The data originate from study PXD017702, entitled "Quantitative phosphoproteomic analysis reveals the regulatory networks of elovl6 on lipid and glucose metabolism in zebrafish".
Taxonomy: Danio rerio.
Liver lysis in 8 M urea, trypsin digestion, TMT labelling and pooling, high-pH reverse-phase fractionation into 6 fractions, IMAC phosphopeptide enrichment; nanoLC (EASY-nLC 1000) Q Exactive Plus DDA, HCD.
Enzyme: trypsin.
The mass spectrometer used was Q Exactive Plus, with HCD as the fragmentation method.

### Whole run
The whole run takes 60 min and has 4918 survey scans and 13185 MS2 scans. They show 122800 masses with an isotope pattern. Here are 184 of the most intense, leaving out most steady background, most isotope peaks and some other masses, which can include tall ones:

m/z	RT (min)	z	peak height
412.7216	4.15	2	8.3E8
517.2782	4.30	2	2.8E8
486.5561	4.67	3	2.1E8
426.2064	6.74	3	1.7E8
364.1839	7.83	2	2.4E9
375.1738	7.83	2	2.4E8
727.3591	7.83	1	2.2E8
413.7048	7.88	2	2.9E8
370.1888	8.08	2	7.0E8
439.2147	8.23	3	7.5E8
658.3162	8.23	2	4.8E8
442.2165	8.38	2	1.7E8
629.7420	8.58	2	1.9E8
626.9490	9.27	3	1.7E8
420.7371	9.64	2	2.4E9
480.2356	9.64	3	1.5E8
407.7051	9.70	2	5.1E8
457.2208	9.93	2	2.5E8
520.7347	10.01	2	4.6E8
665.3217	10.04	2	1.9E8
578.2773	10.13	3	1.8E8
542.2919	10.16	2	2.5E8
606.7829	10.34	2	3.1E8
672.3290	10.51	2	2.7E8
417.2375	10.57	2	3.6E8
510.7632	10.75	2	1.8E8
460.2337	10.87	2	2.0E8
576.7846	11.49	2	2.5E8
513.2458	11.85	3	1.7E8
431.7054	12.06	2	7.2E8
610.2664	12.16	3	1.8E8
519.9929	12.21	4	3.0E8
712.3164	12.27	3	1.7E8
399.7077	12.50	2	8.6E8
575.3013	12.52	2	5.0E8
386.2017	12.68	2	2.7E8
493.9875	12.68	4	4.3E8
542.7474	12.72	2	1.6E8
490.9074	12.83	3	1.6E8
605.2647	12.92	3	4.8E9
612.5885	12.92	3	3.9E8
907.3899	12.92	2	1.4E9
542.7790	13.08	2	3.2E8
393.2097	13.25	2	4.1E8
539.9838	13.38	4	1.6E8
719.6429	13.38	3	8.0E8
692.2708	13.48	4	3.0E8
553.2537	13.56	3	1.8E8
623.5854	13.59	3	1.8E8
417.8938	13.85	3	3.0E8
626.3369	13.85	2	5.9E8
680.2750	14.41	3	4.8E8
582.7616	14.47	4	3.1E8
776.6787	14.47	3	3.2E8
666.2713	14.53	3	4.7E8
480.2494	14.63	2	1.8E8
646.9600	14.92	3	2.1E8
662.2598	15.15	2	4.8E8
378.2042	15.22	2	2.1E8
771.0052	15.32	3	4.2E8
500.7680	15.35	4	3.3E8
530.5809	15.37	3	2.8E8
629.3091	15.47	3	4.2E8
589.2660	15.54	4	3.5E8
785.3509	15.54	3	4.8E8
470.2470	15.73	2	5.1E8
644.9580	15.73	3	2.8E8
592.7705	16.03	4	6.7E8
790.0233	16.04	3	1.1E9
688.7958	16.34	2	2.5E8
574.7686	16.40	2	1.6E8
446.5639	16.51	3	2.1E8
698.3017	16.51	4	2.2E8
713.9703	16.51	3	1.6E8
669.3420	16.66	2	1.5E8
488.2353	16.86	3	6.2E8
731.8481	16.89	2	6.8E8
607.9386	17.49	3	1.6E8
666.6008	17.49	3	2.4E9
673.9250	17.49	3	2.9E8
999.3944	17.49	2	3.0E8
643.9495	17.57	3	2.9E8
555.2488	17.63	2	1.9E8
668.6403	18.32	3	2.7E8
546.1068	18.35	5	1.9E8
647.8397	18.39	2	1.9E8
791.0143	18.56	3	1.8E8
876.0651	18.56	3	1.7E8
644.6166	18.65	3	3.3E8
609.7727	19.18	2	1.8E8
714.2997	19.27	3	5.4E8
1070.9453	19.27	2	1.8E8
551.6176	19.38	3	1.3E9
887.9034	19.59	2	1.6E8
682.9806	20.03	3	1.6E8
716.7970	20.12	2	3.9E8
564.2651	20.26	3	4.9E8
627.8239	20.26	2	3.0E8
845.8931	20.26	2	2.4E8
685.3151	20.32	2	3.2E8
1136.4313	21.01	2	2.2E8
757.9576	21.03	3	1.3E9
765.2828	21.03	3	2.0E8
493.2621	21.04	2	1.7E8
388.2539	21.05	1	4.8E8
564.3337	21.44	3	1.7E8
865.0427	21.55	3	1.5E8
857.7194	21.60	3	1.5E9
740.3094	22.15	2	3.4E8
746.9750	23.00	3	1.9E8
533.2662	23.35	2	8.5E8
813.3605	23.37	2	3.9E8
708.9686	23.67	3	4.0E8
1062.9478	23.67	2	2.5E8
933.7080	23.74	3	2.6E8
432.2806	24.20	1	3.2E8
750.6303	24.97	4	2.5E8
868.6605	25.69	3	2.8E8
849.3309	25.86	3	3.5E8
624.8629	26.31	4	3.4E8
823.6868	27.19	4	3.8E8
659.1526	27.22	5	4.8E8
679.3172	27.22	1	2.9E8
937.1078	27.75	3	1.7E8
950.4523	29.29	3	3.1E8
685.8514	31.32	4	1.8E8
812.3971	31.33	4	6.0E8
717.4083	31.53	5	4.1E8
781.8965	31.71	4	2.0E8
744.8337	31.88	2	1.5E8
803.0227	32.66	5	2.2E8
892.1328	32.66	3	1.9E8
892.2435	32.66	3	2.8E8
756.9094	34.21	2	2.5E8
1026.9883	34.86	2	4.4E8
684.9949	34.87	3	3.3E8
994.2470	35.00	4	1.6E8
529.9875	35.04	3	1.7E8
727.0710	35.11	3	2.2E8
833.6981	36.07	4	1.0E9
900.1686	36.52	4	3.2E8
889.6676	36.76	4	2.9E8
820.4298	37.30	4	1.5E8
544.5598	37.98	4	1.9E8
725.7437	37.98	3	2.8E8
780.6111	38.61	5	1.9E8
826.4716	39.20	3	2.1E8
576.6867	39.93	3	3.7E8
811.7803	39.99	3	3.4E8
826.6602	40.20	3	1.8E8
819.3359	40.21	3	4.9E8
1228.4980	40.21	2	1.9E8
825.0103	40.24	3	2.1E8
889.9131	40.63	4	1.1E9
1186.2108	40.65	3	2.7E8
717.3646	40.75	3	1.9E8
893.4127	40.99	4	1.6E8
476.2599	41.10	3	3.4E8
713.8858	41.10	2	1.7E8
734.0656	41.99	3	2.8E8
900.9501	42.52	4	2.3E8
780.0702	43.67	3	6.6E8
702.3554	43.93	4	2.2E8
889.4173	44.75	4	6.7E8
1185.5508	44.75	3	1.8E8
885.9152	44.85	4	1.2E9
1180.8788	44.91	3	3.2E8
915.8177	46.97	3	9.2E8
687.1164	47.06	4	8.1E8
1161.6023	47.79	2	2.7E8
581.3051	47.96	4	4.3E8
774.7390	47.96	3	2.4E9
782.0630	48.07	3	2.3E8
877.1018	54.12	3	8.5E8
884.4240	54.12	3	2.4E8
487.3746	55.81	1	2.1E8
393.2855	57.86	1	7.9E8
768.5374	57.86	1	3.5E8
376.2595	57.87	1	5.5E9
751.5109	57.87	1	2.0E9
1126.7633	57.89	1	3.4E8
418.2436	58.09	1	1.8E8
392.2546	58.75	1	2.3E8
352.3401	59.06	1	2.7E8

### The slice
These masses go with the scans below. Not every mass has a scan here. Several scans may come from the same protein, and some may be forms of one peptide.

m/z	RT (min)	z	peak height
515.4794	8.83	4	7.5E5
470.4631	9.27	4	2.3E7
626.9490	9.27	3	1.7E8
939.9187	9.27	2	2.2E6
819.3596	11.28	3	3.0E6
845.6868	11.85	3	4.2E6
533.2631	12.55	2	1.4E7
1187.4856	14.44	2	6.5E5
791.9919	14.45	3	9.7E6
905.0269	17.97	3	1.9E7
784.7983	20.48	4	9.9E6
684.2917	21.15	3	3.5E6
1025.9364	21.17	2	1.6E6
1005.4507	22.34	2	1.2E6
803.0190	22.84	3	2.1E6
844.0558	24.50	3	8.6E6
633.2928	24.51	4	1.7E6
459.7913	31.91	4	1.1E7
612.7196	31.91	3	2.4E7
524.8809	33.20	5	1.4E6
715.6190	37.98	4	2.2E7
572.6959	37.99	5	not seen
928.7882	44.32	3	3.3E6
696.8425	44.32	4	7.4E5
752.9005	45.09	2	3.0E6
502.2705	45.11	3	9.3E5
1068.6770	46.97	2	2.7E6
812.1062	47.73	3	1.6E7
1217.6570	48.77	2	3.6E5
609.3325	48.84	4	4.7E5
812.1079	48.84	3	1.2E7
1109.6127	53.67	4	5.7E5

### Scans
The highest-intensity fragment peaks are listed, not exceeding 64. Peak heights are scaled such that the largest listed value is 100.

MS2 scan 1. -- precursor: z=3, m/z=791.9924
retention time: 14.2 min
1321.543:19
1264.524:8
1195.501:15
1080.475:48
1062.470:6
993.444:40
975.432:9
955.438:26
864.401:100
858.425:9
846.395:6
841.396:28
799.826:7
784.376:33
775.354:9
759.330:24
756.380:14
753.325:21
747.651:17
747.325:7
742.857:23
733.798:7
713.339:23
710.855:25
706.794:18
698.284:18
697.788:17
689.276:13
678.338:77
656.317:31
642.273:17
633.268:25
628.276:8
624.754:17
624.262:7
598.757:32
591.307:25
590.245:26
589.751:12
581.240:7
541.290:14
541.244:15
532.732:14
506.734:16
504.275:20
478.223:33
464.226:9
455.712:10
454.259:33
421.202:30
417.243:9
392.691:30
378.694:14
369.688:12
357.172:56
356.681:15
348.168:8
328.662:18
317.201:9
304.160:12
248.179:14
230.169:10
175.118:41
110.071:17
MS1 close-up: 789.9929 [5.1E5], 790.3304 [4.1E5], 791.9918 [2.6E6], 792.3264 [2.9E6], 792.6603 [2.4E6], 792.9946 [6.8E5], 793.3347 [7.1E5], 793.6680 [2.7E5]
Putative peptide: [+229.1629]-SHSN[+0.9840]GAGNGS[+79.9663]DSEADSSSLER - 0.90
Assignments: 110.071 -> Imm-H, 175.118 -> y1, 230.169 -> cleaved tag, 304.160 -> y2, 317.201 -> b1, 328.662 -> b4(2+), 348.168 -> b5-H2O(2+), 357.172 -> b5(2+), 392.691 -> b6(2+), 417.243 -> y3, 421.202 -> b7(2+), 454.259 -> b2, 478.223 -> b8(2+), 504.275 -> y4, 506.734 -> b9(2+), 541.244 -> b10-H3PO4(2+), 541.290 -> b3, 591.307 -> y5, 598.757 -> b11-H3PO4(2+), 642.273 -> b12-H3PO4(2+), 656.317 -> b4, 678.338 -> y6, 706.794 -> b13-H3PO4(2+), 713.339 -> b5, 756.380 -> a6, 759.330 -> p-H3PO4(3+), 775.354 -> y7-H2O, 784.376 -> b6, 799.826 -> b15-H3PO4(2+), 841.396 -> b7, 846.395 -> y8-H2O, 864.401 -> y8, 955.438 -> b8, 975.432 -> y9-H2O, 993.444 -> y9, 1062.470 -> y10-H2O, 1080.475 -> y10, 1195.501 -> y11, 1264.524 -> y12-H3PO4, 1321.543 -> y13-H3PO4

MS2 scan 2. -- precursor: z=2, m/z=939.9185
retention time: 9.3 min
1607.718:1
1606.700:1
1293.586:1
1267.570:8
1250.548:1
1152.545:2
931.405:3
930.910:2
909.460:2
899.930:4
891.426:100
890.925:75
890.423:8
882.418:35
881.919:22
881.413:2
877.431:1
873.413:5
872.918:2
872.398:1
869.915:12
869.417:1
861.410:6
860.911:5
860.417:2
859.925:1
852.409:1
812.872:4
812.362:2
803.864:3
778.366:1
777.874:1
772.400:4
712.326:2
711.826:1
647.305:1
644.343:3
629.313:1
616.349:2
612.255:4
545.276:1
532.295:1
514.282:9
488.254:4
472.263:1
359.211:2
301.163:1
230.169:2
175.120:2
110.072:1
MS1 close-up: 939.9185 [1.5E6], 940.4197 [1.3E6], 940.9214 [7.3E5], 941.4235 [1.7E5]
Putative peptide: [+229.1629]-EEGVQHGGEDGRGS[+79.9663]R - 0.99
Assignments: 110.072 -> Imm-H, 175.120 -> y1, 230.169 -> cleaved tag, 301.163 -> y3-H3PO4, 359.211 -> b1, 488.254 -> b2, 514.282 -> y5-H3PO4, 545.276 -> b3, 612.255 -> y5, 616.349 -> a4, 629.313 -> y6-H3PO4, 644.343 -> b4, 647.305 -> y13-H3PO4(2+), 711.826 -> y14-H3PO4(2+), 712.326 -> y14-H3PO4(2+) 13C, 772.400 -> b5, 803.864 -> b14-H3PO4(2+), 872.398 -> y9-H3PO4, 890.925 -> p-H3PO4(2+), 891.426 -> p-H3PO4(2+) 13C, 909.460 -> b6, 930.910 -> p-H2O(2+), 931.405 -> p-NH3(2+), 1152.545 -> b9, 1250.548 -> b10-NH3, 1267.570 -> b10

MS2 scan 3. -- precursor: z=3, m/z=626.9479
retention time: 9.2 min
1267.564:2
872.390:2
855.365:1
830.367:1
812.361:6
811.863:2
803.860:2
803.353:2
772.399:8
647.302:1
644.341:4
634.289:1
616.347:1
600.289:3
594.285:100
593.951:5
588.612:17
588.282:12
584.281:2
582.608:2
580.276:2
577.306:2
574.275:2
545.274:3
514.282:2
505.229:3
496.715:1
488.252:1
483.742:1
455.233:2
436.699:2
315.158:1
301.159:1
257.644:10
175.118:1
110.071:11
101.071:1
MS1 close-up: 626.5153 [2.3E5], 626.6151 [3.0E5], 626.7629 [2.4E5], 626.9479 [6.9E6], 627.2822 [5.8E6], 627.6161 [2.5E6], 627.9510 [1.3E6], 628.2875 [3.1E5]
Same neutral mass as scan 2, in a different charge state and at about the same time. Recurring here: that scan's b2, b3, b4, b5, b10 and y1.
Putative peptide: [+229.1629]-EEGVQHGGEDGRGS[+79.9663]R - 0.99
Assignments: 101.071 -> Imm-Q, 110.071 -> Imm-H, 175.118 -> y1, 257.644 -> y5-H3PO4(2+), 301.159 -> y3-H3PO4, 315.158 -> y6-H3PO4(2+), 436.699 -> y9-H3PO4(2+), 455.233 -> b6(2+), 483.742 -> b7(2+), 488.252 -> b2, 505.229 -> y10-H3PO4(2+), 514.282 -> y5-H3PO4, 545.274 -> b3, 594.285 -> p-H3PO4(3+), 616.347 -> a4, 634.289 -> b10(2+), 644.341 -> b4, 647.302 -> y13-H3PO4(2+), 772.399 -> b5, 872.390 -> y9-H3PO4, 1267.564 -> b10

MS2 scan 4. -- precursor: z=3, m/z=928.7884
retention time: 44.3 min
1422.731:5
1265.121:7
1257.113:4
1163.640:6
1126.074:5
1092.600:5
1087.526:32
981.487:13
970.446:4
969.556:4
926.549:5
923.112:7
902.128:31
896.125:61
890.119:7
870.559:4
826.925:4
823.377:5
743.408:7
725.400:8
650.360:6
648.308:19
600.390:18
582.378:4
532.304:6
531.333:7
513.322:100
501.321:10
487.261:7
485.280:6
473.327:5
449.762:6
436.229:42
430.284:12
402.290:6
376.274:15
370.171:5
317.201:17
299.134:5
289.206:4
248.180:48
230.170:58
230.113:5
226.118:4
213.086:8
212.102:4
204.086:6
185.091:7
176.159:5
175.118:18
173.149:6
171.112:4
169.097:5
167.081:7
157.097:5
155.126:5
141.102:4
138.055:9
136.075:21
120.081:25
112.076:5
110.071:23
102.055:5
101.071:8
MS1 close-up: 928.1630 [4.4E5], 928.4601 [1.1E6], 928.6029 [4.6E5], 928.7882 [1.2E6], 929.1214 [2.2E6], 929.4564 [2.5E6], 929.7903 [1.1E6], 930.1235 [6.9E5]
Putative peptide: [+229.1629]-SLT[+79.9663]PDFYTQMQASK[+229.1629]PDFNR - 0.99
Assignments: 101.071 -> Imm-Q, 120.081 -> Imm-F, 136.075 -> Imm-Y, 175.118 -> y1, 185.091 -> internal PD-CO, 212.102 -> internal TQ-H2O, 213.086 -> internal PD, 230.113 -> internal TQ, 230.170 -> cleaved tag, 289.206 -> a1, 317.201 -> b1, 402.290 -> a2, 430.284 -> b2, 436.229 -> y3, 513.322 -> b3-H3PO4, 648.308 -> y5, 725.400 -> b5-H3PO4, 823.377 -> b5, 896.125 -> p-H3PO4(3+), 923.112 -> p-NH3(3+), 970.446 -> b6, 981.487 -> y14(2+), 1087.526 -> y16(2+), 1092.600 -> y7, 1126.074 -> b16-H3PO4(2+), 1163.640 -> y8, 1422.731 -> y10

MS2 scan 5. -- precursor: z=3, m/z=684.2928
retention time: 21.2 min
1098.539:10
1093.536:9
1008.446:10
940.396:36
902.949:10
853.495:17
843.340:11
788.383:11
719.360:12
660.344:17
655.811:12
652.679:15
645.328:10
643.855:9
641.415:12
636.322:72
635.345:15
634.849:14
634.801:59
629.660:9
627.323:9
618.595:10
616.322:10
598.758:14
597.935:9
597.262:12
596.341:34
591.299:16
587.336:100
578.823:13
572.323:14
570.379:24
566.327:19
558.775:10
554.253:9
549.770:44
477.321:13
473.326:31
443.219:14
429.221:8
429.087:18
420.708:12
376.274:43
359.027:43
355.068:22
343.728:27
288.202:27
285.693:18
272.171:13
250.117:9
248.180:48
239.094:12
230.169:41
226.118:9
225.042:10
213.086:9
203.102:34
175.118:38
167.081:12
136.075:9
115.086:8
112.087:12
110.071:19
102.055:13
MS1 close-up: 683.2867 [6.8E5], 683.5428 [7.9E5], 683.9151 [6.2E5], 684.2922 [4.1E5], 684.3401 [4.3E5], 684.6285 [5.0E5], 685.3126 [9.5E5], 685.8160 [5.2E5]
Putative peptide: [+229.1629]-TEMQS[+79.9663]PQPSSDYSER - 0.90
Assignments: 102.055 -> Imm-E, 112.087 -> Imm-R-NH3, 136.075 -> Imm-Y, 175.118 -> y1, 230.169 -> cleaved tag, 554.253 -> y4, 591.299 -> b3, 719.360 -> b4, 788.383 -> b5-H3PO4, 843.340 -> y7, 940.396 -> y8

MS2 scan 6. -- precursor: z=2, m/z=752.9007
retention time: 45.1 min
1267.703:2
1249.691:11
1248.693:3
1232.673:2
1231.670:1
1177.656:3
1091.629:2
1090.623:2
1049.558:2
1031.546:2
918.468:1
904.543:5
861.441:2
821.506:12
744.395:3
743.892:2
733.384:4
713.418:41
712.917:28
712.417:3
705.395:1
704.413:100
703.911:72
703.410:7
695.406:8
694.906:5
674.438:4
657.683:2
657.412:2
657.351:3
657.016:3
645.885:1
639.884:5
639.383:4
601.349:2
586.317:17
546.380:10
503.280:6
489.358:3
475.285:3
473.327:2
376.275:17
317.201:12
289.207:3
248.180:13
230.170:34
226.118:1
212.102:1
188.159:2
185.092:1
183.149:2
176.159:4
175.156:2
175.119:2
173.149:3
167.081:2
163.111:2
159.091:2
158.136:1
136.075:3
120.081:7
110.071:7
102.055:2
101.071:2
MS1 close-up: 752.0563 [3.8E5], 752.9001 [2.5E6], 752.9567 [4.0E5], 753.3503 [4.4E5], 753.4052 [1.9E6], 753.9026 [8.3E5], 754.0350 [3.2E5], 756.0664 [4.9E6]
Putative peptide: [+229.1629]-SWT[+79.9663]FQGLK[+229.1629] - 0.99
Assignments: 101.071 -> Imm-Q, 120.081 -> Imm-F, 159.091 -> Imm-W, 230.170 -> cleaved tag, 289.207 -> a1, 317.201 -> b1, 376.275 -> y1, 475.285 -> a2, 489.358 -> y2, 503.280 -> b2, 546.380 -> y3, 586.317 -> b3-H3PO4, 657.412 -> y4-NH3, 674.438 -> y4, 703.911 -> p-H3PO4(2+), 704.413 -> p-H3PO4(2+) 13C, 733.384 -> b4-H3PO4, 743.892 -> p-H2O(2+), 821.506 -> y5, 861.441 -> b5-H3PO4, 904.543 -> y6-H3PO4, 918.468 -> b6-H3PO4, 1031.546 -> b7-H3PO4, 1090.623 -> y7-H3PO4, 1091.629 -> y7-H3PO4 13C

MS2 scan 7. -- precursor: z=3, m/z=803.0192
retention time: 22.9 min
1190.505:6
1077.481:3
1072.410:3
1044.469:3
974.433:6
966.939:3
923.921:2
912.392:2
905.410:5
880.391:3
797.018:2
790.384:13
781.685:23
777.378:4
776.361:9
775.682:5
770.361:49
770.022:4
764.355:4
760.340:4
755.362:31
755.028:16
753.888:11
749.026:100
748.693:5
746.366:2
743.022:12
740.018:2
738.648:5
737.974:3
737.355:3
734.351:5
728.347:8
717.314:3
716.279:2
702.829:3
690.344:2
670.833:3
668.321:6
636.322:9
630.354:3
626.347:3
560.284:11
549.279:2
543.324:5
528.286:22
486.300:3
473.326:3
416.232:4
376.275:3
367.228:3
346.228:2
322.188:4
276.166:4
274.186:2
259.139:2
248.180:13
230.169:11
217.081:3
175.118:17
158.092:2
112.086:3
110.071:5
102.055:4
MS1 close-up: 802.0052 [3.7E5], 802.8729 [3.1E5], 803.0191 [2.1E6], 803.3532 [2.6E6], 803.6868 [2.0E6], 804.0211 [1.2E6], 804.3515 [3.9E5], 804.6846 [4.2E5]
Putative peptide: [+229.1629]-M[+15.9949]SSRPSLDTDS[+79.9663]DC[+57.0215]SGPITR - 0.99
Assignments: 112.086 -> Imm-R-NH3, 158.092 -> y1-NH3, 175.118 -> y1, 230.169 -> cleaved tag, 259.139 -> y2-NH3, 276.166 -> y2, 486.300 -> y4, 543.324 -> y5, 560.284 -> b8(2+), 630.354 -> y6, 668.321 -> b10(2+), 690.344 -> b4-NH3, 702.829 -> b11-H3PO4(2+), 760.340 -> b12-H3PO4(2+), 770.361 -> p-H3PO4(3+), 781.685 -> p-CH4SO(3+), 790.384 -> y7, 797.018 -> p-H2O(3+), 905.410 -> y8, 912.392 -> b15-H3PO4(2+), 966.939 -> y18-H3PO4(2+), 974.433 -> y9-H3PO4, 1072.410 -> y9, 1190.505 -> y11-H3PO4

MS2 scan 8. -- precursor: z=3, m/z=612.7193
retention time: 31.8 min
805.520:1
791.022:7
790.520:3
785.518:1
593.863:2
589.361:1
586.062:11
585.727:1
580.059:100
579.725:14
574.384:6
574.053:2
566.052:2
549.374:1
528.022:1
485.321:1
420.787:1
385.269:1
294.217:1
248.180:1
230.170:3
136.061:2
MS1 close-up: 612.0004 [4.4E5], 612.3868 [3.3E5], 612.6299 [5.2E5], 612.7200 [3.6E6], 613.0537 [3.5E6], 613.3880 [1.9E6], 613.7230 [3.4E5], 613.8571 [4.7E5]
Putative peptide: [+229.1629]-K[+229.1629]LS[+79.9663]ALGVK[+229.1629]PR - 0.90
Assignments: 230.170 -> cleaved tag, 294.217 -> b1(2+), 385.269 -> b3-H3PO4(2+), 420.787 -> b4-H3PO4(2+), 485.321 -> y7(2+), 580.059 -> p-H3PO4(3+), 785.518 -> y5

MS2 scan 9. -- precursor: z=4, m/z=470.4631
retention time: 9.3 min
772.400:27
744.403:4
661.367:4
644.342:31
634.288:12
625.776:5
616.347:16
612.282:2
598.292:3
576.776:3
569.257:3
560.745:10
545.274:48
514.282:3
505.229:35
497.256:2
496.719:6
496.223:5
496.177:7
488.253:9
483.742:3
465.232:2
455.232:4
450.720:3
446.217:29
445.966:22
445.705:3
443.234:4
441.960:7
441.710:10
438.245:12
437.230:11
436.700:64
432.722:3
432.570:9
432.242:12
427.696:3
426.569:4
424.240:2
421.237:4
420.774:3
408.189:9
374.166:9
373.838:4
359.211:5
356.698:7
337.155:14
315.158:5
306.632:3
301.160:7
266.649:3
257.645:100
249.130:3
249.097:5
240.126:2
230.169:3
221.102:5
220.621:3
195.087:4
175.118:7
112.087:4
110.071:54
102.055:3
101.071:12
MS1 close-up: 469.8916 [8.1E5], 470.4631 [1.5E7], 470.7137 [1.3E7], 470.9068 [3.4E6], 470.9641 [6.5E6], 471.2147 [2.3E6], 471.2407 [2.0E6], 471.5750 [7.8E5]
The same neutral mass as scan 2, at another charge and at about the same time. The peaks in common include that scan's b1, b2, b3, b4, b5 and y1.
Putative peptide: [+229.1629]-EEGVQHGGEDGRGS[+79.9663]R - 0.99
Assignments: 101.071 -> Imm-Q, 102.055 -> Imm-E, 110.071 -> Imm-H, 112.087 -> Imm-R-NH3, 175.118 -> y1, 195.087 -> internal HG, 230.169 -> cleaved tag, 257.645 -> y5-H3PO4(2+), 301.160 -> y3-H3PO4, 306.632 -> y5(2+), 315.158 -> y6-H3PO4(2+), 359.211 -> b1, 408.189 -> y8-H3PO4(2+), 436.700 -> y9-H3PO4(2+), 445.966 -> p-H3PO4(4+), 446.217 -> p-H3PO4(4+) 13C, 455.232 -> b6(2+), 483.742 -> b7(2+), 488.253 -> b2, 505.229 -> y10-H3PO4(2+), 514.282 -> y5-H3PO4, 545.274 -> b3, 569.257 -> y11-H3PO4(2+), 576.776 -> b9(2+), 616.347 -> a4, 625.776 -> b10-NH3(2+), 634.288 -> b10(2+), 644.342 -> b4, 744.403 -> a5, 772.400 -> b5

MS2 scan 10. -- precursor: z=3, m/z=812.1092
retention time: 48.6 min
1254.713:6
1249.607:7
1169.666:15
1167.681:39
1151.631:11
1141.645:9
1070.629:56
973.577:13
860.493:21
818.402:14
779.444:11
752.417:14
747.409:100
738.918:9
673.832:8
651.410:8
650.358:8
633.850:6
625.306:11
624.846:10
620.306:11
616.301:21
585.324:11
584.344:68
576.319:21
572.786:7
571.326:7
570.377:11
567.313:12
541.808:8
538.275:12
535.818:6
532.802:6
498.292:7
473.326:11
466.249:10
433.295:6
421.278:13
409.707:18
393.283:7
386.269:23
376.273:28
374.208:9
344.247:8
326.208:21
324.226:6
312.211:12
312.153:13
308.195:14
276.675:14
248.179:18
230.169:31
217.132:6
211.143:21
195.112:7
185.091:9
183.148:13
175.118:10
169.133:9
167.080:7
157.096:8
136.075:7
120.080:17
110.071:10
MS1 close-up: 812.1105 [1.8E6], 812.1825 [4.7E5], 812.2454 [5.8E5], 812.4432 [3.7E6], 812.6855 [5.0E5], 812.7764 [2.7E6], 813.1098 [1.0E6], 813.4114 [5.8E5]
Putative peptide: [+229.1629]-RPS[+79.9663]VSLGSSSPPLLPSLAGFR - 0.99
Assignments: 120.080 -> Imm-F, 157.096 -> internal SP-CO, 167.080 -> internal SP-H2O, 175.118 -> y1, 183.148 -> internal PL-CO, 185.091 -> internal SP, 195.112 -> internal PP, 211.143 -> internal PL, 230.169 -> cleaved tag, 276.675 -> b3-H3PO4(2+), 308.195 -> internal PPL, 324.226 -> internal PLL, 326.208 -> b4-H3PO4(2+), 374.208 -> y7(2+), 386.269 -> b1, 409.707 -> b5-H2O(2+), 421.278 -> internal PPLL, 466.249 -> b6-H2O(2+), 498.292 -> b8-H3PO4(2+), 535.818 -> y10(2+), 538.275 -> b8-H2O(2+), 541.808 -> b9-H3PO4(2+), 584.344 -> y11(2+), 585.324 -> b10-H3PO4(2+), 625.306 -> b10-H2O(2+), 633.850 -> b11-H3PO4(2+), 650.358 -> y6, 651.410 -> b4-H3PO4, 673.832 -> b11-H2O(2+), 738.918 -> b13-H3PO4(2+), 747.409 -> y7, 779.444 -> p-H3PO4(3+), 818.402 -> b5-H2O, 860.493 -> y8, 973.577 -> y9, 1070.629 -> y10, 1167.681 -> y11, 1249.607 -> b10-H2O, 1254.713 -> y12

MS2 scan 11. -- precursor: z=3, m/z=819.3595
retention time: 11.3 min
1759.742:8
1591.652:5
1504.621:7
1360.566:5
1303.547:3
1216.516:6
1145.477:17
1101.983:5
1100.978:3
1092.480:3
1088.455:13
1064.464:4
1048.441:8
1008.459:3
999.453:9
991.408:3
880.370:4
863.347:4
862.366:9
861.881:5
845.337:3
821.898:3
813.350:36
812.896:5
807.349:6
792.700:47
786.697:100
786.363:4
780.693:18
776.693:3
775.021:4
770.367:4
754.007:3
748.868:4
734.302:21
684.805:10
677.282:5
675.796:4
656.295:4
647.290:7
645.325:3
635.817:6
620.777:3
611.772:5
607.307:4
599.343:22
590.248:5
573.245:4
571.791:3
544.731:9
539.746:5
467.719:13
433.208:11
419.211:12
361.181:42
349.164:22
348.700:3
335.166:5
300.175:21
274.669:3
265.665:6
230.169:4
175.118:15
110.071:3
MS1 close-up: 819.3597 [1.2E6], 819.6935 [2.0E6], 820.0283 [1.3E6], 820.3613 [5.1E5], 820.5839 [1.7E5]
Putative peptide: [+229.1629]-GSRS[+79.9663]PASGSGSAGPQ[+0.9840]QGSGGDGER - 0.60; alternatively [+229.1629]-GSRS[+79.9663]PASGSGSAGPQQ[+0.9840]GSGGDGER - 0.25
Assignments (first sequence): 175.118 -> y1, 230.169 -> cleaved tag, 265.665 -> b3(2+), 300.175 -> b4-H3PO4(2+), 348.700 -> b5-H3PO4(2+), 349.164 -> b4(2+), 361.181 -> y3, 433.208 -> b6(2+), 467.719 -> b7-H2O(2+), 539.746 -> b9-H2O(2+), 544.731 -> y11(2+), 571.791 -> b11-H3PO4(2+), 573.245 -> y12(2+), 590.248 -> y6, 599.343 -> b4-H3PO4, 607.307 -> b12-H3PO4(2+), 611.772 -> b11-H2O(2+), 620.777 -> b11(2+), 635.817 -> b13-H3PO4(2+), 647.290 -> b12-H2O(2+), 656.295 -> b12(2+), 675.796 -> b13-H2O(2+), 677.282 -> y7, 684.805 -> b13(2+), 734.302 -> y8, 748.868 -> b15-H3PO4(2+), 786.697 -> p-H3PO4(3+), 812.896 -> b16-H3PO4(2+), 813.350 -> p-H2O(3+), 845.337 -> y9-NH3, 861.881 -> b16(2+), 862.366 -> y9, 880.370 -> y20(2+), 991.408 -> y10, 999.453 -> b21-H3PO4(2+), 1048.441 -> b21(2+), 1088.455 -> y11, 1092.480 -> b23-H3PO4(2+), 1145.477 -> y12, 1216.516 -> y13, 1303.547 -> y14, 1360.566 -> y15, 1504.621 -> y17, 1591.652 -> y18, 1759.742 -> y20

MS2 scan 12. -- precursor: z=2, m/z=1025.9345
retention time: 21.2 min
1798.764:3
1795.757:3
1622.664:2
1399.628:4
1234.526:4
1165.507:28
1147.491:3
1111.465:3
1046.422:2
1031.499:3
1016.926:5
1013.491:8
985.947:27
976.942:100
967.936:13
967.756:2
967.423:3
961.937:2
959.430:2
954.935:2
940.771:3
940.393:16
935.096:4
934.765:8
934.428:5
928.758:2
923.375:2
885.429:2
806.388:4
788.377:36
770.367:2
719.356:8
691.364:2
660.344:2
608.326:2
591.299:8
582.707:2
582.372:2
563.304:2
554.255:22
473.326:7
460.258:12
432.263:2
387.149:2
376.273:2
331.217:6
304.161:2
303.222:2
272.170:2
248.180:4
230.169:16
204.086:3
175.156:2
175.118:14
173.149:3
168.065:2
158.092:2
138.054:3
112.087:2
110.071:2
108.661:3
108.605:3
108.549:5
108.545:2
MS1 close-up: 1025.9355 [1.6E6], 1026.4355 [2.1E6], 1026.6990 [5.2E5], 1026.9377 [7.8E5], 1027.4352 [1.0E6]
The same neutral mass as scan 5, in a different charge state and at about the same time. Shared peaks include that scan's b3, b4, y1, y4 and y8.
Putative peptide: [+229.1629]-TEMQS[+79.9663]PQPSSDYSER - 0.99
Assignments: 112.087 -> Imm-R-NH3, 158.092 -> y1-NH3, 175.118 -> y1, 230.169 -> cleaved tag, 303.222 -> a1, 304.161 -> y2, 331.217 -> b1, 387.149 -> internal PSSD, 432.263 -> a2, 460.258 -> b2, 554.255 -> y4, 563.304 -> a3, 591.299 -> b3, 691.364 -> a4, 719.356 -> b4, 788.377 -> b5-H3PO4, 885.429 -> b6-H3PO4, 923.375 -> y8-NH3, 940.393 -> y8, 976.942 -> p-H3PO4(2+), 1013.491 -> b7-H3PO4, 1016.926 -> p-H2O(2+), 1111.465 -> b7, 1147.491 -> y10-H2O, 1165.507 -> y10, 1234.526 -> y11-H3PO4, 1399.628 -> b11-H3PO4, 1622.664 -> y14-H3PO4

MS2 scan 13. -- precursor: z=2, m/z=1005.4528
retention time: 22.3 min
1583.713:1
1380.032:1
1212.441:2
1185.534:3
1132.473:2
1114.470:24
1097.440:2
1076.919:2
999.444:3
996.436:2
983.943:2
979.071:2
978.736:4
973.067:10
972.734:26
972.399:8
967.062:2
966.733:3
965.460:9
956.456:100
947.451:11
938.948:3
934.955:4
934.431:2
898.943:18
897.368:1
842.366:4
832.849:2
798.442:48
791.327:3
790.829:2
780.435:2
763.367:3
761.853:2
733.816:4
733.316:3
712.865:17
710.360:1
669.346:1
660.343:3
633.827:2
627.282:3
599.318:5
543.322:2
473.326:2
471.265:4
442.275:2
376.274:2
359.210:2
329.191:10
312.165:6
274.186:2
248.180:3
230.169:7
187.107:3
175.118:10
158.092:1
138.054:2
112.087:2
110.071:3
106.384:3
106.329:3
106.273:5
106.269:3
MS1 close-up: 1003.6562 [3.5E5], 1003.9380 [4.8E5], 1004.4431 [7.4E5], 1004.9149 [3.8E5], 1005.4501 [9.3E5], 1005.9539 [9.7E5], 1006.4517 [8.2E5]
Putative peptide: unassigned

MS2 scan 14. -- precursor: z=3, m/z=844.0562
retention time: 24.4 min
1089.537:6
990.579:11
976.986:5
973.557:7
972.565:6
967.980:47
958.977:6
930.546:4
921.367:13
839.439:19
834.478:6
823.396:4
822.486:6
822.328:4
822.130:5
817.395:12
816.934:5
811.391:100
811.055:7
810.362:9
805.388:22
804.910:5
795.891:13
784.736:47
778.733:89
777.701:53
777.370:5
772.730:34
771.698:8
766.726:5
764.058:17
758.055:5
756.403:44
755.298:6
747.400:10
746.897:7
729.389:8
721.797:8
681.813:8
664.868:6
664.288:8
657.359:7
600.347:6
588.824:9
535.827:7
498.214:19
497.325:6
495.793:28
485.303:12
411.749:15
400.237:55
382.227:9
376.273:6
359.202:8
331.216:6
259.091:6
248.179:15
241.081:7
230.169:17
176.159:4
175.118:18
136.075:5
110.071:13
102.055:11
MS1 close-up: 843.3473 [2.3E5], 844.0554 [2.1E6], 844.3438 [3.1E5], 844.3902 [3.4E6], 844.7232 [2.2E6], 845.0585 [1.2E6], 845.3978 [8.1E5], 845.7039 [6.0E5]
Putative peptide: [+229.1629]-TS[+79.9663]PC[+57.0215]PS[+79.9663]PTHGEPAPPIRPSR - 0.98
Assignments: 102.055 -> Imm-E, 110.071 -> Imm-H, 175.118 -> y1, 230.169 -> cleaved tag, 331.216 -> b1, 359.202 -> y3, 400.237 -> b2-H3PO4, 411.749 -> y7(2+), 495.793 -> y9(2+), 498.214 -> b2, 588.824 -> y11(2+), 657.359 -> y12(2+), 721.797 -> b11-H3PO4(2+), 747.400 -> y14-H2O(2+), 755.298 -> b4, 756.403 -> y14(2+), 811.391 -> p-H3PO4(3+), 822.486 -> y7, 839.439 -> y16-H3PO4(2+), 921.367 -> b6-H3PO4, 967.980 -> y18-H3PO4(2+), 972.565 -> y9-H2O, 973.557 -> y9-NH3, 990.579 -> y9

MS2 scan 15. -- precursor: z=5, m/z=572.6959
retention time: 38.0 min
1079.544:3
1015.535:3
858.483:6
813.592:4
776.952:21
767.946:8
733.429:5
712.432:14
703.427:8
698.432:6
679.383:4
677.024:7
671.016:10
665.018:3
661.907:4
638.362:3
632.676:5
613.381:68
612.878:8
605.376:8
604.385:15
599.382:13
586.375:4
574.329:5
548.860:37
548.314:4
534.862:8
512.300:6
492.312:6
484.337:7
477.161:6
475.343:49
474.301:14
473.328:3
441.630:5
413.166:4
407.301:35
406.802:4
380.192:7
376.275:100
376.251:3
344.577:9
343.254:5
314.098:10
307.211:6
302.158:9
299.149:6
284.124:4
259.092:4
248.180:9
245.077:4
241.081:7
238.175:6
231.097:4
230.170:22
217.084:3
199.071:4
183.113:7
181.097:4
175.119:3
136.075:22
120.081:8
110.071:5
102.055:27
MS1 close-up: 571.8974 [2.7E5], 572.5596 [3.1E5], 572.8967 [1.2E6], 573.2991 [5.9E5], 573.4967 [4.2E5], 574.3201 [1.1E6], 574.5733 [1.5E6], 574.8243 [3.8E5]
Putative peptide: [+229.1629]-LLK[+229.1629]PGEEPTEYT[+79.9663]DDEEVK[+229.1629] - 0.80; alternatively [+229.1629]-LLK[+229.1629]PGEEPTEY[+79.9663]TDDEEVK[+229.1629] - 0.15; alternatively [+229.1629]-LLK[+229.1629]PGEEPT[+79.9663]EYTDDEEVK[+229.1629] - 0.05
Positional isomers that this scan does not fully resolve.
Assignments (first sequence): 102.055 -> Imm-E, 136.075 -> Imm-Y, 217.084 -> internal DE-CO, 230.170 -> cleaved tag, 231.097 -> internal TE, 238.175 -> y2(2+), 241.081 -> internal EE-H2O, 245.077 -> internal DE, 259.092 -> internal EE, 284.124 -> internal PGE, 343.254 -> b1, 376.275 -> y1, 407.301 -> b3(2+), 413.166 -> internal PGEE, 475.343 -> y2, 484.337 -> b5(2+), 548.860 -> b6(2+), 586.375 -> y3-H2O, 604.385 -> y3, 613.381 -> b7(2+), 661.907 -> b8(2+), 703.427 -> b9-H2O(2+), 712.432 -> b9(2+), 733.429 -> y4, 767.946 -> b10-H2O(2+), 776.952 -> b10(2+), 813.592 -> b3, 858.483 -> b11(2+), 1079.544 -> b15-H3PO4(2+)

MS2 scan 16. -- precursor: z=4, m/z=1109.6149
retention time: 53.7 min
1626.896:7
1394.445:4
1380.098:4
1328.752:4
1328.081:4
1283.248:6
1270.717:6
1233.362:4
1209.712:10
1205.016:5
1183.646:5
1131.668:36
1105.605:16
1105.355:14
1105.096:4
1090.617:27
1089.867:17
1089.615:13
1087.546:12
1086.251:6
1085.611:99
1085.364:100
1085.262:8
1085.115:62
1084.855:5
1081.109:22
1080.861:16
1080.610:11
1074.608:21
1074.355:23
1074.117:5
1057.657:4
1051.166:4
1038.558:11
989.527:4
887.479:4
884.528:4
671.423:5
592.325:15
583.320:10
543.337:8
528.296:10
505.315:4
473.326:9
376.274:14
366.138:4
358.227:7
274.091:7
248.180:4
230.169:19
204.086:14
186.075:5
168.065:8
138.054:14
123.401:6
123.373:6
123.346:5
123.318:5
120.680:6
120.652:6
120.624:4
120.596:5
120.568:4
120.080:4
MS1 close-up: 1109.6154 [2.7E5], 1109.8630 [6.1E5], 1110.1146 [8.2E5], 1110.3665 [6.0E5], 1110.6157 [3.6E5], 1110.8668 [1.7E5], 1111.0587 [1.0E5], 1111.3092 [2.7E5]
Putative peptide: [+229.1629]-QTS[+79.9663]LSK[+229.1629]PPESNYFGVPLANVVTPERPIPLFIEK[+229.1629] - 0.50; alternatively [+229.1629]-QT[+79.9663]SLSK[+229.1629]PPESNYFGVPLANVVTPERPIPLFIEK[+229.1629] - 0.30; alternatively [+229.1629]-QTSLS[+79.9663]K[+229.1629]PPESNYFGVPLANVVTPERPIPLFIEK[+229.1629] - 0.05
Positional isomers that this scan does not fully resolve.
Assignments (first sequence): 120.080 -> Imm-F, 230.169 -> cleaved tag, 358.227 -> b1, 376.274 -> y1, 505.315 -> y2, 528.296 -> b3-H3PO4, 543.337 -> b6-H3PO4(2+), 583.320 -> b6-H2O(2+), 592.325 -> b6(2+), 671.423 -> y9(2+), 884.528 -> y13(2+), 1038.558 -> b15-H3PO4(2+), 1085.115 -> p-H3PO4(4+), 1085.364 -> p-H3PO4(4+) 13C, 1085.611 -> p-H3PO4(4+) 13C2, 1087.546 -> b15(2+), 1105.096 -> p-H2O(4+), 1105.355 -> p-NH3(4+), 1105.605 -> p-NH3(4+) 13C, 1131.668 -> y18(2+), 1183.646 -> b6, 1209.712 -> y20(2+), 1270.717 -> y30(3+), 1283.248 -> y21(2+), 1626.896 -> y27(2+)

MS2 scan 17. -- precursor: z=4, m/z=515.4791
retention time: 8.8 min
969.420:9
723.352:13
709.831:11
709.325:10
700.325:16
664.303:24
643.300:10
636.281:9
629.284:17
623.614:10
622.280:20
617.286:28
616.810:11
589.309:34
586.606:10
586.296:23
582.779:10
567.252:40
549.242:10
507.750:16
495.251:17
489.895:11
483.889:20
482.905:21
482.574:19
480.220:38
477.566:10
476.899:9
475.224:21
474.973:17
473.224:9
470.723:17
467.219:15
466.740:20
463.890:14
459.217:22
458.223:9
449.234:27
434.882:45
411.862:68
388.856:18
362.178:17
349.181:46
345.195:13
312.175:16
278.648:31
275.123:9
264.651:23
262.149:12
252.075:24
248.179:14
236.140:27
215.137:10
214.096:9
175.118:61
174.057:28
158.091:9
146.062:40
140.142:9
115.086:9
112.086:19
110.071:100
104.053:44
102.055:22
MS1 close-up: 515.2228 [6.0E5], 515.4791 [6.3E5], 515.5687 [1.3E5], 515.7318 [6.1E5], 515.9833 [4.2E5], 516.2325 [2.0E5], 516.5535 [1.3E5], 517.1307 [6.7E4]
Putative peptide: [+42.0106]-MEIERDPNDGHHHHHR - 0.90
Assignments: 102.055 -> Imm-E, 104.053 -> Imm-M, 110.071 -> Imm-H, 112.086 -> Imm-R-NH3, 146.062 -> a1, 158.091 -> y1-NH3, 174.057 -> b1, 175.118 -> y1, 312.175 -> y2, 362.178 -> y5(2+), 449.234 -> y3, 459.217 -> y7(2+), 549.242 -> internal HHHH, 586.296 -> y4, 622.280 -> y10(2+), 629.284 -> y15(3+), 723.352 -> y5

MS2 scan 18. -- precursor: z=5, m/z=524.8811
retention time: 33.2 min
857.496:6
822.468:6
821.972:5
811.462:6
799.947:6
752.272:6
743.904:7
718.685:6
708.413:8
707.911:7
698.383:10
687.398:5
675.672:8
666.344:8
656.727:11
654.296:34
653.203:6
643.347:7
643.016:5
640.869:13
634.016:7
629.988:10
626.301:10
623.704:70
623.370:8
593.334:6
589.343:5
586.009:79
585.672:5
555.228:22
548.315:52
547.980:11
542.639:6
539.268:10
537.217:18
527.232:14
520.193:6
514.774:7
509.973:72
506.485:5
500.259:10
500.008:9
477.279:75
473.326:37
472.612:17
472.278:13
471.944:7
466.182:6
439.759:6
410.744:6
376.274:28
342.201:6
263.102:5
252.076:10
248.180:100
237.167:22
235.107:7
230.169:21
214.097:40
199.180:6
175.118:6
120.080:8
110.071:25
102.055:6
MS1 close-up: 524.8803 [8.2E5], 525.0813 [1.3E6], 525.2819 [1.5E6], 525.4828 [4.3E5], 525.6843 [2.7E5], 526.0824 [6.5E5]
Putative peptide: [+229.1629]-NQS[+79.9663]NGPAPPK[+229.1629]FSTPADPK[+229.1629] - 0.55; alternatively [+229.1629]-NQSNGPAPPK[+229.1629]FS[+79.9663]TPADPK[+229.1629] - 0.20; alternatively [+229.1629]-NQSNGPAPPK[+229.1629]FST[+79.9663]PADPK[+229.1629] - 0.15
Positional isomers that this scan does not fully resolve.
Assignments (first sequence): 120.080 -> Imm-F, 230.169 -> cleaved tag, 237.167 -> y2(2+), 376.274 -> y1, 472.278 -> b2, 473.326 -> y2, 548.315 -> y11(3+), 623.370 -> y14(3+), 821.972 -> y11(2+), 822.468 -> y11(2+) 13C, 857.496 -> y6

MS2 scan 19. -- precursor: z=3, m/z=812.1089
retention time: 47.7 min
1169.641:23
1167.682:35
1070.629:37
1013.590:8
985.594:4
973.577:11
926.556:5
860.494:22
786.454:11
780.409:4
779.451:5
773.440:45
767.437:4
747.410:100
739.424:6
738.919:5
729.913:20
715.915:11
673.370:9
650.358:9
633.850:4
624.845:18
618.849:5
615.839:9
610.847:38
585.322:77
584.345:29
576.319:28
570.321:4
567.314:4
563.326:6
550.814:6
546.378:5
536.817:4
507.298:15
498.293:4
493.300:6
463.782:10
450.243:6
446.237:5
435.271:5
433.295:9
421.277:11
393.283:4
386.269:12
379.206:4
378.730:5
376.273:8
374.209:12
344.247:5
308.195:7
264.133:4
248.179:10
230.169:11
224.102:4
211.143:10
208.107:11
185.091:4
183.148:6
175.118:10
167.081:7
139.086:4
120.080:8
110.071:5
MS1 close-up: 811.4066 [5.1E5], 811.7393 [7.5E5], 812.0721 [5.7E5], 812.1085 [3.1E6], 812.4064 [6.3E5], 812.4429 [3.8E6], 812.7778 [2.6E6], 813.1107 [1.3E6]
Same precursor as scan 10. A modification may sit on another residue here, which would move the fragments between the two sites. Recurring here: scan 10's y6, y7, y7(2+), y8, y9, y10, y11 and y11(2+).
Putative peptide: [+229.1629]-RPSVSLGSSS[+79.9663]PPLLPSLAGFR - 0.98
Assignments: 120.080 -> Imm-F, 167.081 -> internal PS-H2O, 175.118 -> y1, 183.148 -> internal PL-CO, 185.091 -> internal PS, 211.143 -> internal PL, 230.169 -> cleaved tag, 308.195 -> internal PPL, 374.209 -> y7(2+), 378.730 -> b5(2+), 379.206 -> y3, 386.269 -> b1, 421.277 -> internal PPLL, 435.271 -> b6(2+), 450.243 -> y4, 463.782 -> b7(2+), 498.293 -> b8-H2O(2+), 507.298 -> b8(2+), 550.814 -> b9(2+), 563.326 -> y5, 584.345 -> y11(2+), 585.322 -> b10-H3PO4(2+), 618.849 -> y12-H3PO4(2+), 633.850 -> b11-H3PO4(2+), 650.358 -> y6, 738.919 -> b13-H3PO4(2+), 739.424 -> b5-NH3, 747.410 -> y7, 860.494 -> y8, 926.556 -> b7, 973.577 -> y9, 985.594 -> a8, 1013.590 -> b8, 1070.629 -> y10, 1167.682 -> y11, 1169.641 -> b10-H3PO4

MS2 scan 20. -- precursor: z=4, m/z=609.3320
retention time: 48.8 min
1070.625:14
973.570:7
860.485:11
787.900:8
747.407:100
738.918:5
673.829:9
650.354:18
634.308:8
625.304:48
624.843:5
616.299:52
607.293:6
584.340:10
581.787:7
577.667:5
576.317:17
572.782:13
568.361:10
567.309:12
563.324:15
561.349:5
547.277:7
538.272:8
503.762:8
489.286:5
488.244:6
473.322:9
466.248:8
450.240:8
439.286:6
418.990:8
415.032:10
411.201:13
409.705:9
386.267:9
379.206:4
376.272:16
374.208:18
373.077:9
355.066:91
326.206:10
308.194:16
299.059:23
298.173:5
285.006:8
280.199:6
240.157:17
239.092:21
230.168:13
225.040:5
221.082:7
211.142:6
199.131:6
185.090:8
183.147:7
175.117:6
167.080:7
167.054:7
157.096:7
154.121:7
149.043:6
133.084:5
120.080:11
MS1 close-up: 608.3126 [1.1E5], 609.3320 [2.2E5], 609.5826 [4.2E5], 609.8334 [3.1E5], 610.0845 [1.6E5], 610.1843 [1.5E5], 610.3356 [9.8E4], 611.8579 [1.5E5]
The same neutral mass as scan 19, in a different charge state. A modification may sit on another residue here, which would move the fragments between the two sites. Shared peaks include that scan's y5, y6, y7, y7(2+), y8, y9, y10 and y11(2+).
Putative peptide: [+229.1629]-RPS[+79.9663]VSLGSSSPPLLPSLAGFR - 0.75; alternatively [+229.1629]-RPSVS[+79.9663]LGSSSPPLLPSLAGFR - 0.20
Positional isomers that this scan does not fully resolve.
Assignments (first sequence): 120.080 -> Imm-F, 157.096 -> internal SP-CO, 167.080 -> internal SP-H2O, 175.117 -> y1, 183.147 -> internal PL-CO, 185.090 -> internal SP, 211.142 -> internal PL, 230.168 -> cleaved tag, 298.173 -> internal LPS, 308.194 -> internal PPL, 326.206 -> b4-H3PO4(2+), 374.208 -> y7(2+), 379.206 -> y3, 386.267 -> b1, 409.705 -> b5-H2O(2+), 450.240 -> y4, 466.248 -> b6-H2O(2+), 503.762 -> b7(2+), 538.272 -> b8-H2O(2+), 547.277 -> b8(2+), 563.324 -> y5, 581.787 -> b9-H2O(2+), 584.340 -> y11(2+), 625.304 -> b10-H2O(2+), 634.308 -> b10(2+), 650.354 -> y6, 673.829 -> b11-H2O(2+), 738.918 -> b13-H3PO4(2+), 747.407 -> y7, 787.900 -> b13(2+), 860.485 -> y8, 973.570 -> y9, 1070.625 -> y10

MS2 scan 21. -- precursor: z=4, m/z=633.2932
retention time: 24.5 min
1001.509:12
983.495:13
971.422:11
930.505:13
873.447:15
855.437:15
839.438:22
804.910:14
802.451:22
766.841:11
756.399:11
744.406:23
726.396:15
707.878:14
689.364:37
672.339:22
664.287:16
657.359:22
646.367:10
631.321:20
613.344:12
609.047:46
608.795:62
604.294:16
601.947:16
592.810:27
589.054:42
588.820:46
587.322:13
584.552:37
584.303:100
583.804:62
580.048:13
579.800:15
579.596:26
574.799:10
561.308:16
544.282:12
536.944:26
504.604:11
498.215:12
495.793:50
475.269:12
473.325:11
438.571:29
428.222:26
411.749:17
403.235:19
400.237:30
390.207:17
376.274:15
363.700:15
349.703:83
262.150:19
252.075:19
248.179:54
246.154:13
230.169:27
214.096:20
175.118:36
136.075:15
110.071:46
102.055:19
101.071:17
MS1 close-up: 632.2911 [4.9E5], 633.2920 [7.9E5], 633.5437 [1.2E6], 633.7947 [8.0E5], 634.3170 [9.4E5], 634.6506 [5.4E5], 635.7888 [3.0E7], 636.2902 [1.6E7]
The same neutral mass as scan 14, at another charge and at about the same time. Recurring here: scan 14's b2, y1, y7(2+), y9(2+), y11(2+), y12(2+) and y14(2+).
Putative peptide: [+229.1629]-TS[+79.9663]PC[+57.0215]PS[+79.9663]PTHGEPAPPIRPSR - 0.95
Assignments: 102.055 -> Imm-E, 110.071 -> Imm-H, 175.118 -> y1, 230.169 -> cleaved tag, 262.150 -> y2, 400.237 -> b2-H3PO4, 403.235 -> y7-NH3(2+), 411.749 -> y7(2+), 438.571 -> y12(3+), 495.793 -> y9(2+), 498.215 -> b2, 504.604 -> y14(3+), 588.820 -> y11(2+), 608.795 -> p-H3PO4(4+), 609.047 -> p-H3PO4(4+) 13C, 657.359 -> y12(2+), 707.878 -> y13(2+), 756.399 -> y14(2+), 839.438 -> y16-H3PO4(2+)

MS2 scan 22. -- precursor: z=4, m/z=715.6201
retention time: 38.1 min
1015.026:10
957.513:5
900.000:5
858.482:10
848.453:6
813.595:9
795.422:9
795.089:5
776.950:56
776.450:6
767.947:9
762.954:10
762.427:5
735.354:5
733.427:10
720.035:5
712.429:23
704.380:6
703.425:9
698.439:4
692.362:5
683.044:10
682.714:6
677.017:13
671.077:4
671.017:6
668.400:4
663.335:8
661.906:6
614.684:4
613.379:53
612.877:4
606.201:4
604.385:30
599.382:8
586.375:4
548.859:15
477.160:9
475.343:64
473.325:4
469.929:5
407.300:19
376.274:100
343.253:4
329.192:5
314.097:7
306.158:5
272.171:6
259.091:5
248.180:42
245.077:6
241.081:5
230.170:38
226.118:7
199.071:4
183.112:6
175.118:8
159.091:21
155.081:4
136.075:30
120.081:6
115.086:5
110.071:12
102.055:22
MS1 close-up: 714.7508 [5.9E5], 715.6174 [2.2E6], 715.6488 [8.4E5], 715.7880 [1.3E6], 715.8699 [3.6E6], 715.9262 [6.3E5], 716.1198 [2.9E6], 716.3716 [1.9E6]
Putative peptide: [+229.1629]-LLK[+229.1629]PGEEPTEYT[+79.9663]DDEEVK[+229.1629] - 0.90; alternatively [+229.1629]-LLK[+229.1629]PGEEPT[+79.9663]EYTDDEEVK[+229.1629] - 0.10
Positional isomers that this scan does not fully resolve.
Assignments (first sequence): 102.055 -> Imm-E, 136.075 -> Imm-Y, 155.081 -> internal PG, 230.170 -> cleaved tag, 241.081 -> internal EE-H2O, 245.077 -> internal DE, 259.091 -> internal EE, 343.253 -> b1, 376.274 -> y1, 407.300 -> b3(2+), 475.343 -> y2, 548.859 -> b6(2+), 586.375 -> y3-H2O, 604.385 -> y3, 613.379 -> b7(2+), 661.906 -> b8(2+), 703.425 -> b9-H2O(2+), 712.429 -> b9(2+), 733.427 -> y4, 767.947 -> b10-H2O(2+), 776.950 -> b10(2+), 813.595 -> b3, 848.453 -> y5, 858.482 -> b11(2+), 900.000 -> b12-H3PO4(2+), 957.513 -> b13-H3PO4(2+), 1015.026 -> b14-H3PO4(2+)

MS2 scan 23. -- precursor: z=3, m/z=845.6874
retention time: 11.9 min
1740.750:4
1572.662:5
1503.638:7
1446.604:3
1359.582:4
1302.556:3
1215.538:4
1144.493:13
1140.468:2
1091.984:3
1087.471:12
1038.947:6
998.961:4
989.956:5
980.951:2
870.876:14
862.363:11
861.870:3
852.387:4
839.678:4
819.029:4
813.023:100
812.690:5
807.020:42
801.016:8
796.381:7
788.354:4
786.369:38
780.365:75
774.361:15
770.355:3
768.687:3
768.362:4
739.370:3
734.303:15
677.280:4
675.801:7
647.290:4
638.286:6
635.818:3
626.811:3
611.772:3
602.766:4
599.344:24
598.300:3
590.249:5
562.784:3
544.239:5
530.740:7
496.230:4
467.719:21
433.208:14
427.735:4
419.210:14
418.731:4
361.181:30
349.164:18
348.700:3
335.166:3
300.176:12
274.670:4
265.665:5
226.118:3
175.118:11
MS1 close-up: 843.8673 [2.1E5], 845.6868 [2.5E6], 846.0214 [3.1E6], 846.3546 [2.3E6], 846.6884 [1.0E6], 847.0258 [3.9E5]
Putative peptide: [+229.1629]-GSRS[+79.9663]PAS[+79.9663]GSGSAGPQQGSGGDGER - 0.95
Assignments: 175.118 -> y1, 226.118 -> internal PQ, 265.665 -> b3(2+), 300.176 -> b4-H3PO4(2+), 348.700 -> b5-H3PO4(2+), 349.164 -> b4(2+), 361.181 -> y3, 433.208 -> b6(2+), 467.719 -> b7-H3PO4(2+), 496.230 -> b8-H3PO4(2+), 544.239 -> y11(2+), 590.249 -> y6, 599.344 -> b4-H3PO4, 611.772 -> b11-H3PO4(2+), 647.290 -> b12-H3PO4(2+), 675.801 -> b13-H3PO4(2+), 677.280 -> y7, 734.303 -> y8, 788.354 -> b15-H3PO4(2+), 813.023 -> p-H3PO4(3+), 839.678 -> p-H2O(3+), 852.387 -> b16-H3PO4(2+), 862.363 -> y9, 870.876 -> y20-H3PO4(2+), 1038.947 -> b21-H3PO4(2+), 1087.471 -> y11, 1144.493 -> y12, 1215.538 -> y13, 1302.556 -> y14, 1359.582 -> y15, 1446.604 -> y16, 1503.638 -> y17, 1572.662 -> y18-H3PO4, 1740.750 -> y20-H3PO4

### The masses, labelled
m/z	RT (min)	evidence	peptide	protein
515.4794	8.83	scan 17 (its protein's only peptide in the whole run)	[+42.0106]-MEIERDPNDGHHHHHR	Uncharacterized protein isoform X6 (A0AC58IV91) (rests on one peptide)
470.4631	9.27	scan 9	[+229.1629]-EEGVQHGGEDGRGS[+79.9663]R	acbd5a
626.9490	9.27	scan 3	[+229.1629]-EEGVQHGGEDGRGS[+79.9663]R	acbd5a
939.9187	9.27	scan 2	[+229.1629]-EEGVQHGGEDGRGS[+79.9663]R	acbd5a
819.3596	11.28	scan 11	[+229.1629]-GSRS[+79.9663]PASGSGSAGPQ[+0.9840]QGSGGDGER (uncertain)	acbd5a
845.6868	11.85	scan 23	[+229.1629]-GSRS[+79.9663]PAS[+79.9663]GSGSAGPQQGSGGDGER	acbd5a
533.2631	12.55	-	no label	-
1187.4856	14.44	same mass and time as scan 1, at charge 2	[+229.1629]-SHSN[+0.9840]GAGNGS[+79.9663]DSEADSSSLER	arhgap35a
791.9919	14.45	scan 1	[+229.1629]-SHSN[+0.9840]GAGNGS[+79.9663]DSEADSSSLER	arhgap35a
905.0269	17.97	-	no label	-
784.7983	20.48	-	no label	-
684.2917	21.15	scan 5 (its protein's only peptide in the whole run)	[+229.1629]-TEMQS[+79.9663]PQPSSDYSER	ap1b1 (rests on one peptide)
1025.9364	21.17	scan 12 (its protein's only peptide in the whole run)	[+229.1629]-TEMQS[+79.9663]PQPSSDYSER	ap1b1 (rests on one peptide)
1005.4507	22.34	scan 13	no label	-
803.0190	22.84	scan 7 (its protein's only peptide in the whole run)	[+229.1629]-M[+15.9949]SSRPSLDTDS[+79.9663]DC[+57.0215]SGPITR	borcs6 (rests on one peptide)
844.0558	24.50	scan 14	[+229.1629]-TS[+79.9663]PC[+57.0215]PS[+79.9663]PTHGEPAPPIRPSR	synj1
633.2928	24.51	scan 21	[+229.1629]-TS[+79.9663]PC[+57.0215]PS[+79.9663]PTHGEPAPPIRPSR	synj1
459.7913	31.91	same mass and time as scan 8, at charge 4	[+229.1629]-K[+229.1629]LS[+79.9663]ALGVK[+229.1629]PR	arhgap35a
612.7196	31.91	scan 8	[+229.1629]-K[+229.1629]LS[+79.9663]ALGVK[+229.1629]PR	arhgap35a
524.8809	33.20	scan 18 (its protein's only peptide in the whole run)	[+229.1629]-NQS[+79.9663]NGPAPPK[+229.1629]FSTPADPK[+229.1629] (site uncertain)	tdrd3 (rests on one peptide)
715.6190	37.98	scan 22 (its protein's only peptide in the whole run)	[+229.1629]-LLK[+229.1629]PGEEPTEYT[+79.9663]DDEEVK[+229.1629] (site uncertain)	pgrmc1 (rests on one peptide)
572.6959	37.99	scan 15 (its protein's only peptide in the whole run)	[+229.1629]-LLK[+229.1629]PGEEPTEYT[+79.9663]DDEEVK[+229.1629] (site uncertain)	pgrmc1 (rests on one peptide)
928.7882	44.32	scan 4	[+229.1629]-SLT[+79.9663]PDFYTQMQASK[+229.1629]PDFNR	synj1
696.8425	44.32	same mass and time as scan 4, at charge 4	[+229.1629]-SLT[+79.9663]PDFYTQMQASK[+229.1629]PDFNR	synj1
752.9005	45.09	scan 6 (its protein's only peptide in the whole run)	[+229.1629]-SWT[+79.9663]FQGLK[+229.1629]	si:ch211-137a8.4 (rests on one peptide)
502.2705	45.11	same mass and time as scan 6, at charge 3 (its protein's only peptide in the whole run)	[+229.1629]-SWT[+79.9663]FQGLK[+229.1629]	si:ch211-137a8.4 (rests on one peptide)
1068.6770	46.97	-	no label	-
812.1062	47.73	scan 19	[+229.1629]-RPSVSLGSSS[+79.9663]PPLLPSLAGFR	arhgap35a
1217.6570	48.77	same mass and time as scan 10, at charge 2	[+229.1629]-RPS[+79.9663]VSLGSSSPPLLPSLAGFR	arhgap35a
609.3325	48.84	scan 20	[+229.1629]-RPS[+79.9663]VSLGSSSPPLLPSLAGFR (site uncertain)	arhgap35a
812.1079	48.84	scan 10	[+229.1629]-RPS[+79.9663]VSLGSSSPPLLPSLAGFR	arhgap35a
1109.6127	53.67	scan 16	[+229.1629]-QTS[+79.9663]LSK[+229.1629]PPESNYFGVPLANVVTPERPIPLFIEK[+229.1629] (site uncertain)	arhgap35a

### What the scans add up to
- Scans 1, 8, 10, 16, 19 and 20: 4 peptides of Rho GTPase-activating protein 35 (arhgap35a, E7F8G5). These scans cover residues 770-790, 1146-1166, 1169-1178 and 1254-1286 of its 1536 residues.
- Scans 2, 3, 9, 11 and 23: 2 peptides of Acyl-CoA-binding domain-containing protein 5A (acbd5a, Q502L1). These scans cover residues 338-352 and 375-398 of its 501 residues.
- Scans 4, 14 and 21: 2 peptides of Synaptojanin-1 (synj1, A0A8M2B1W8). These scans cover residues 1049-1068 and 1463-1481 of its 1597 residues.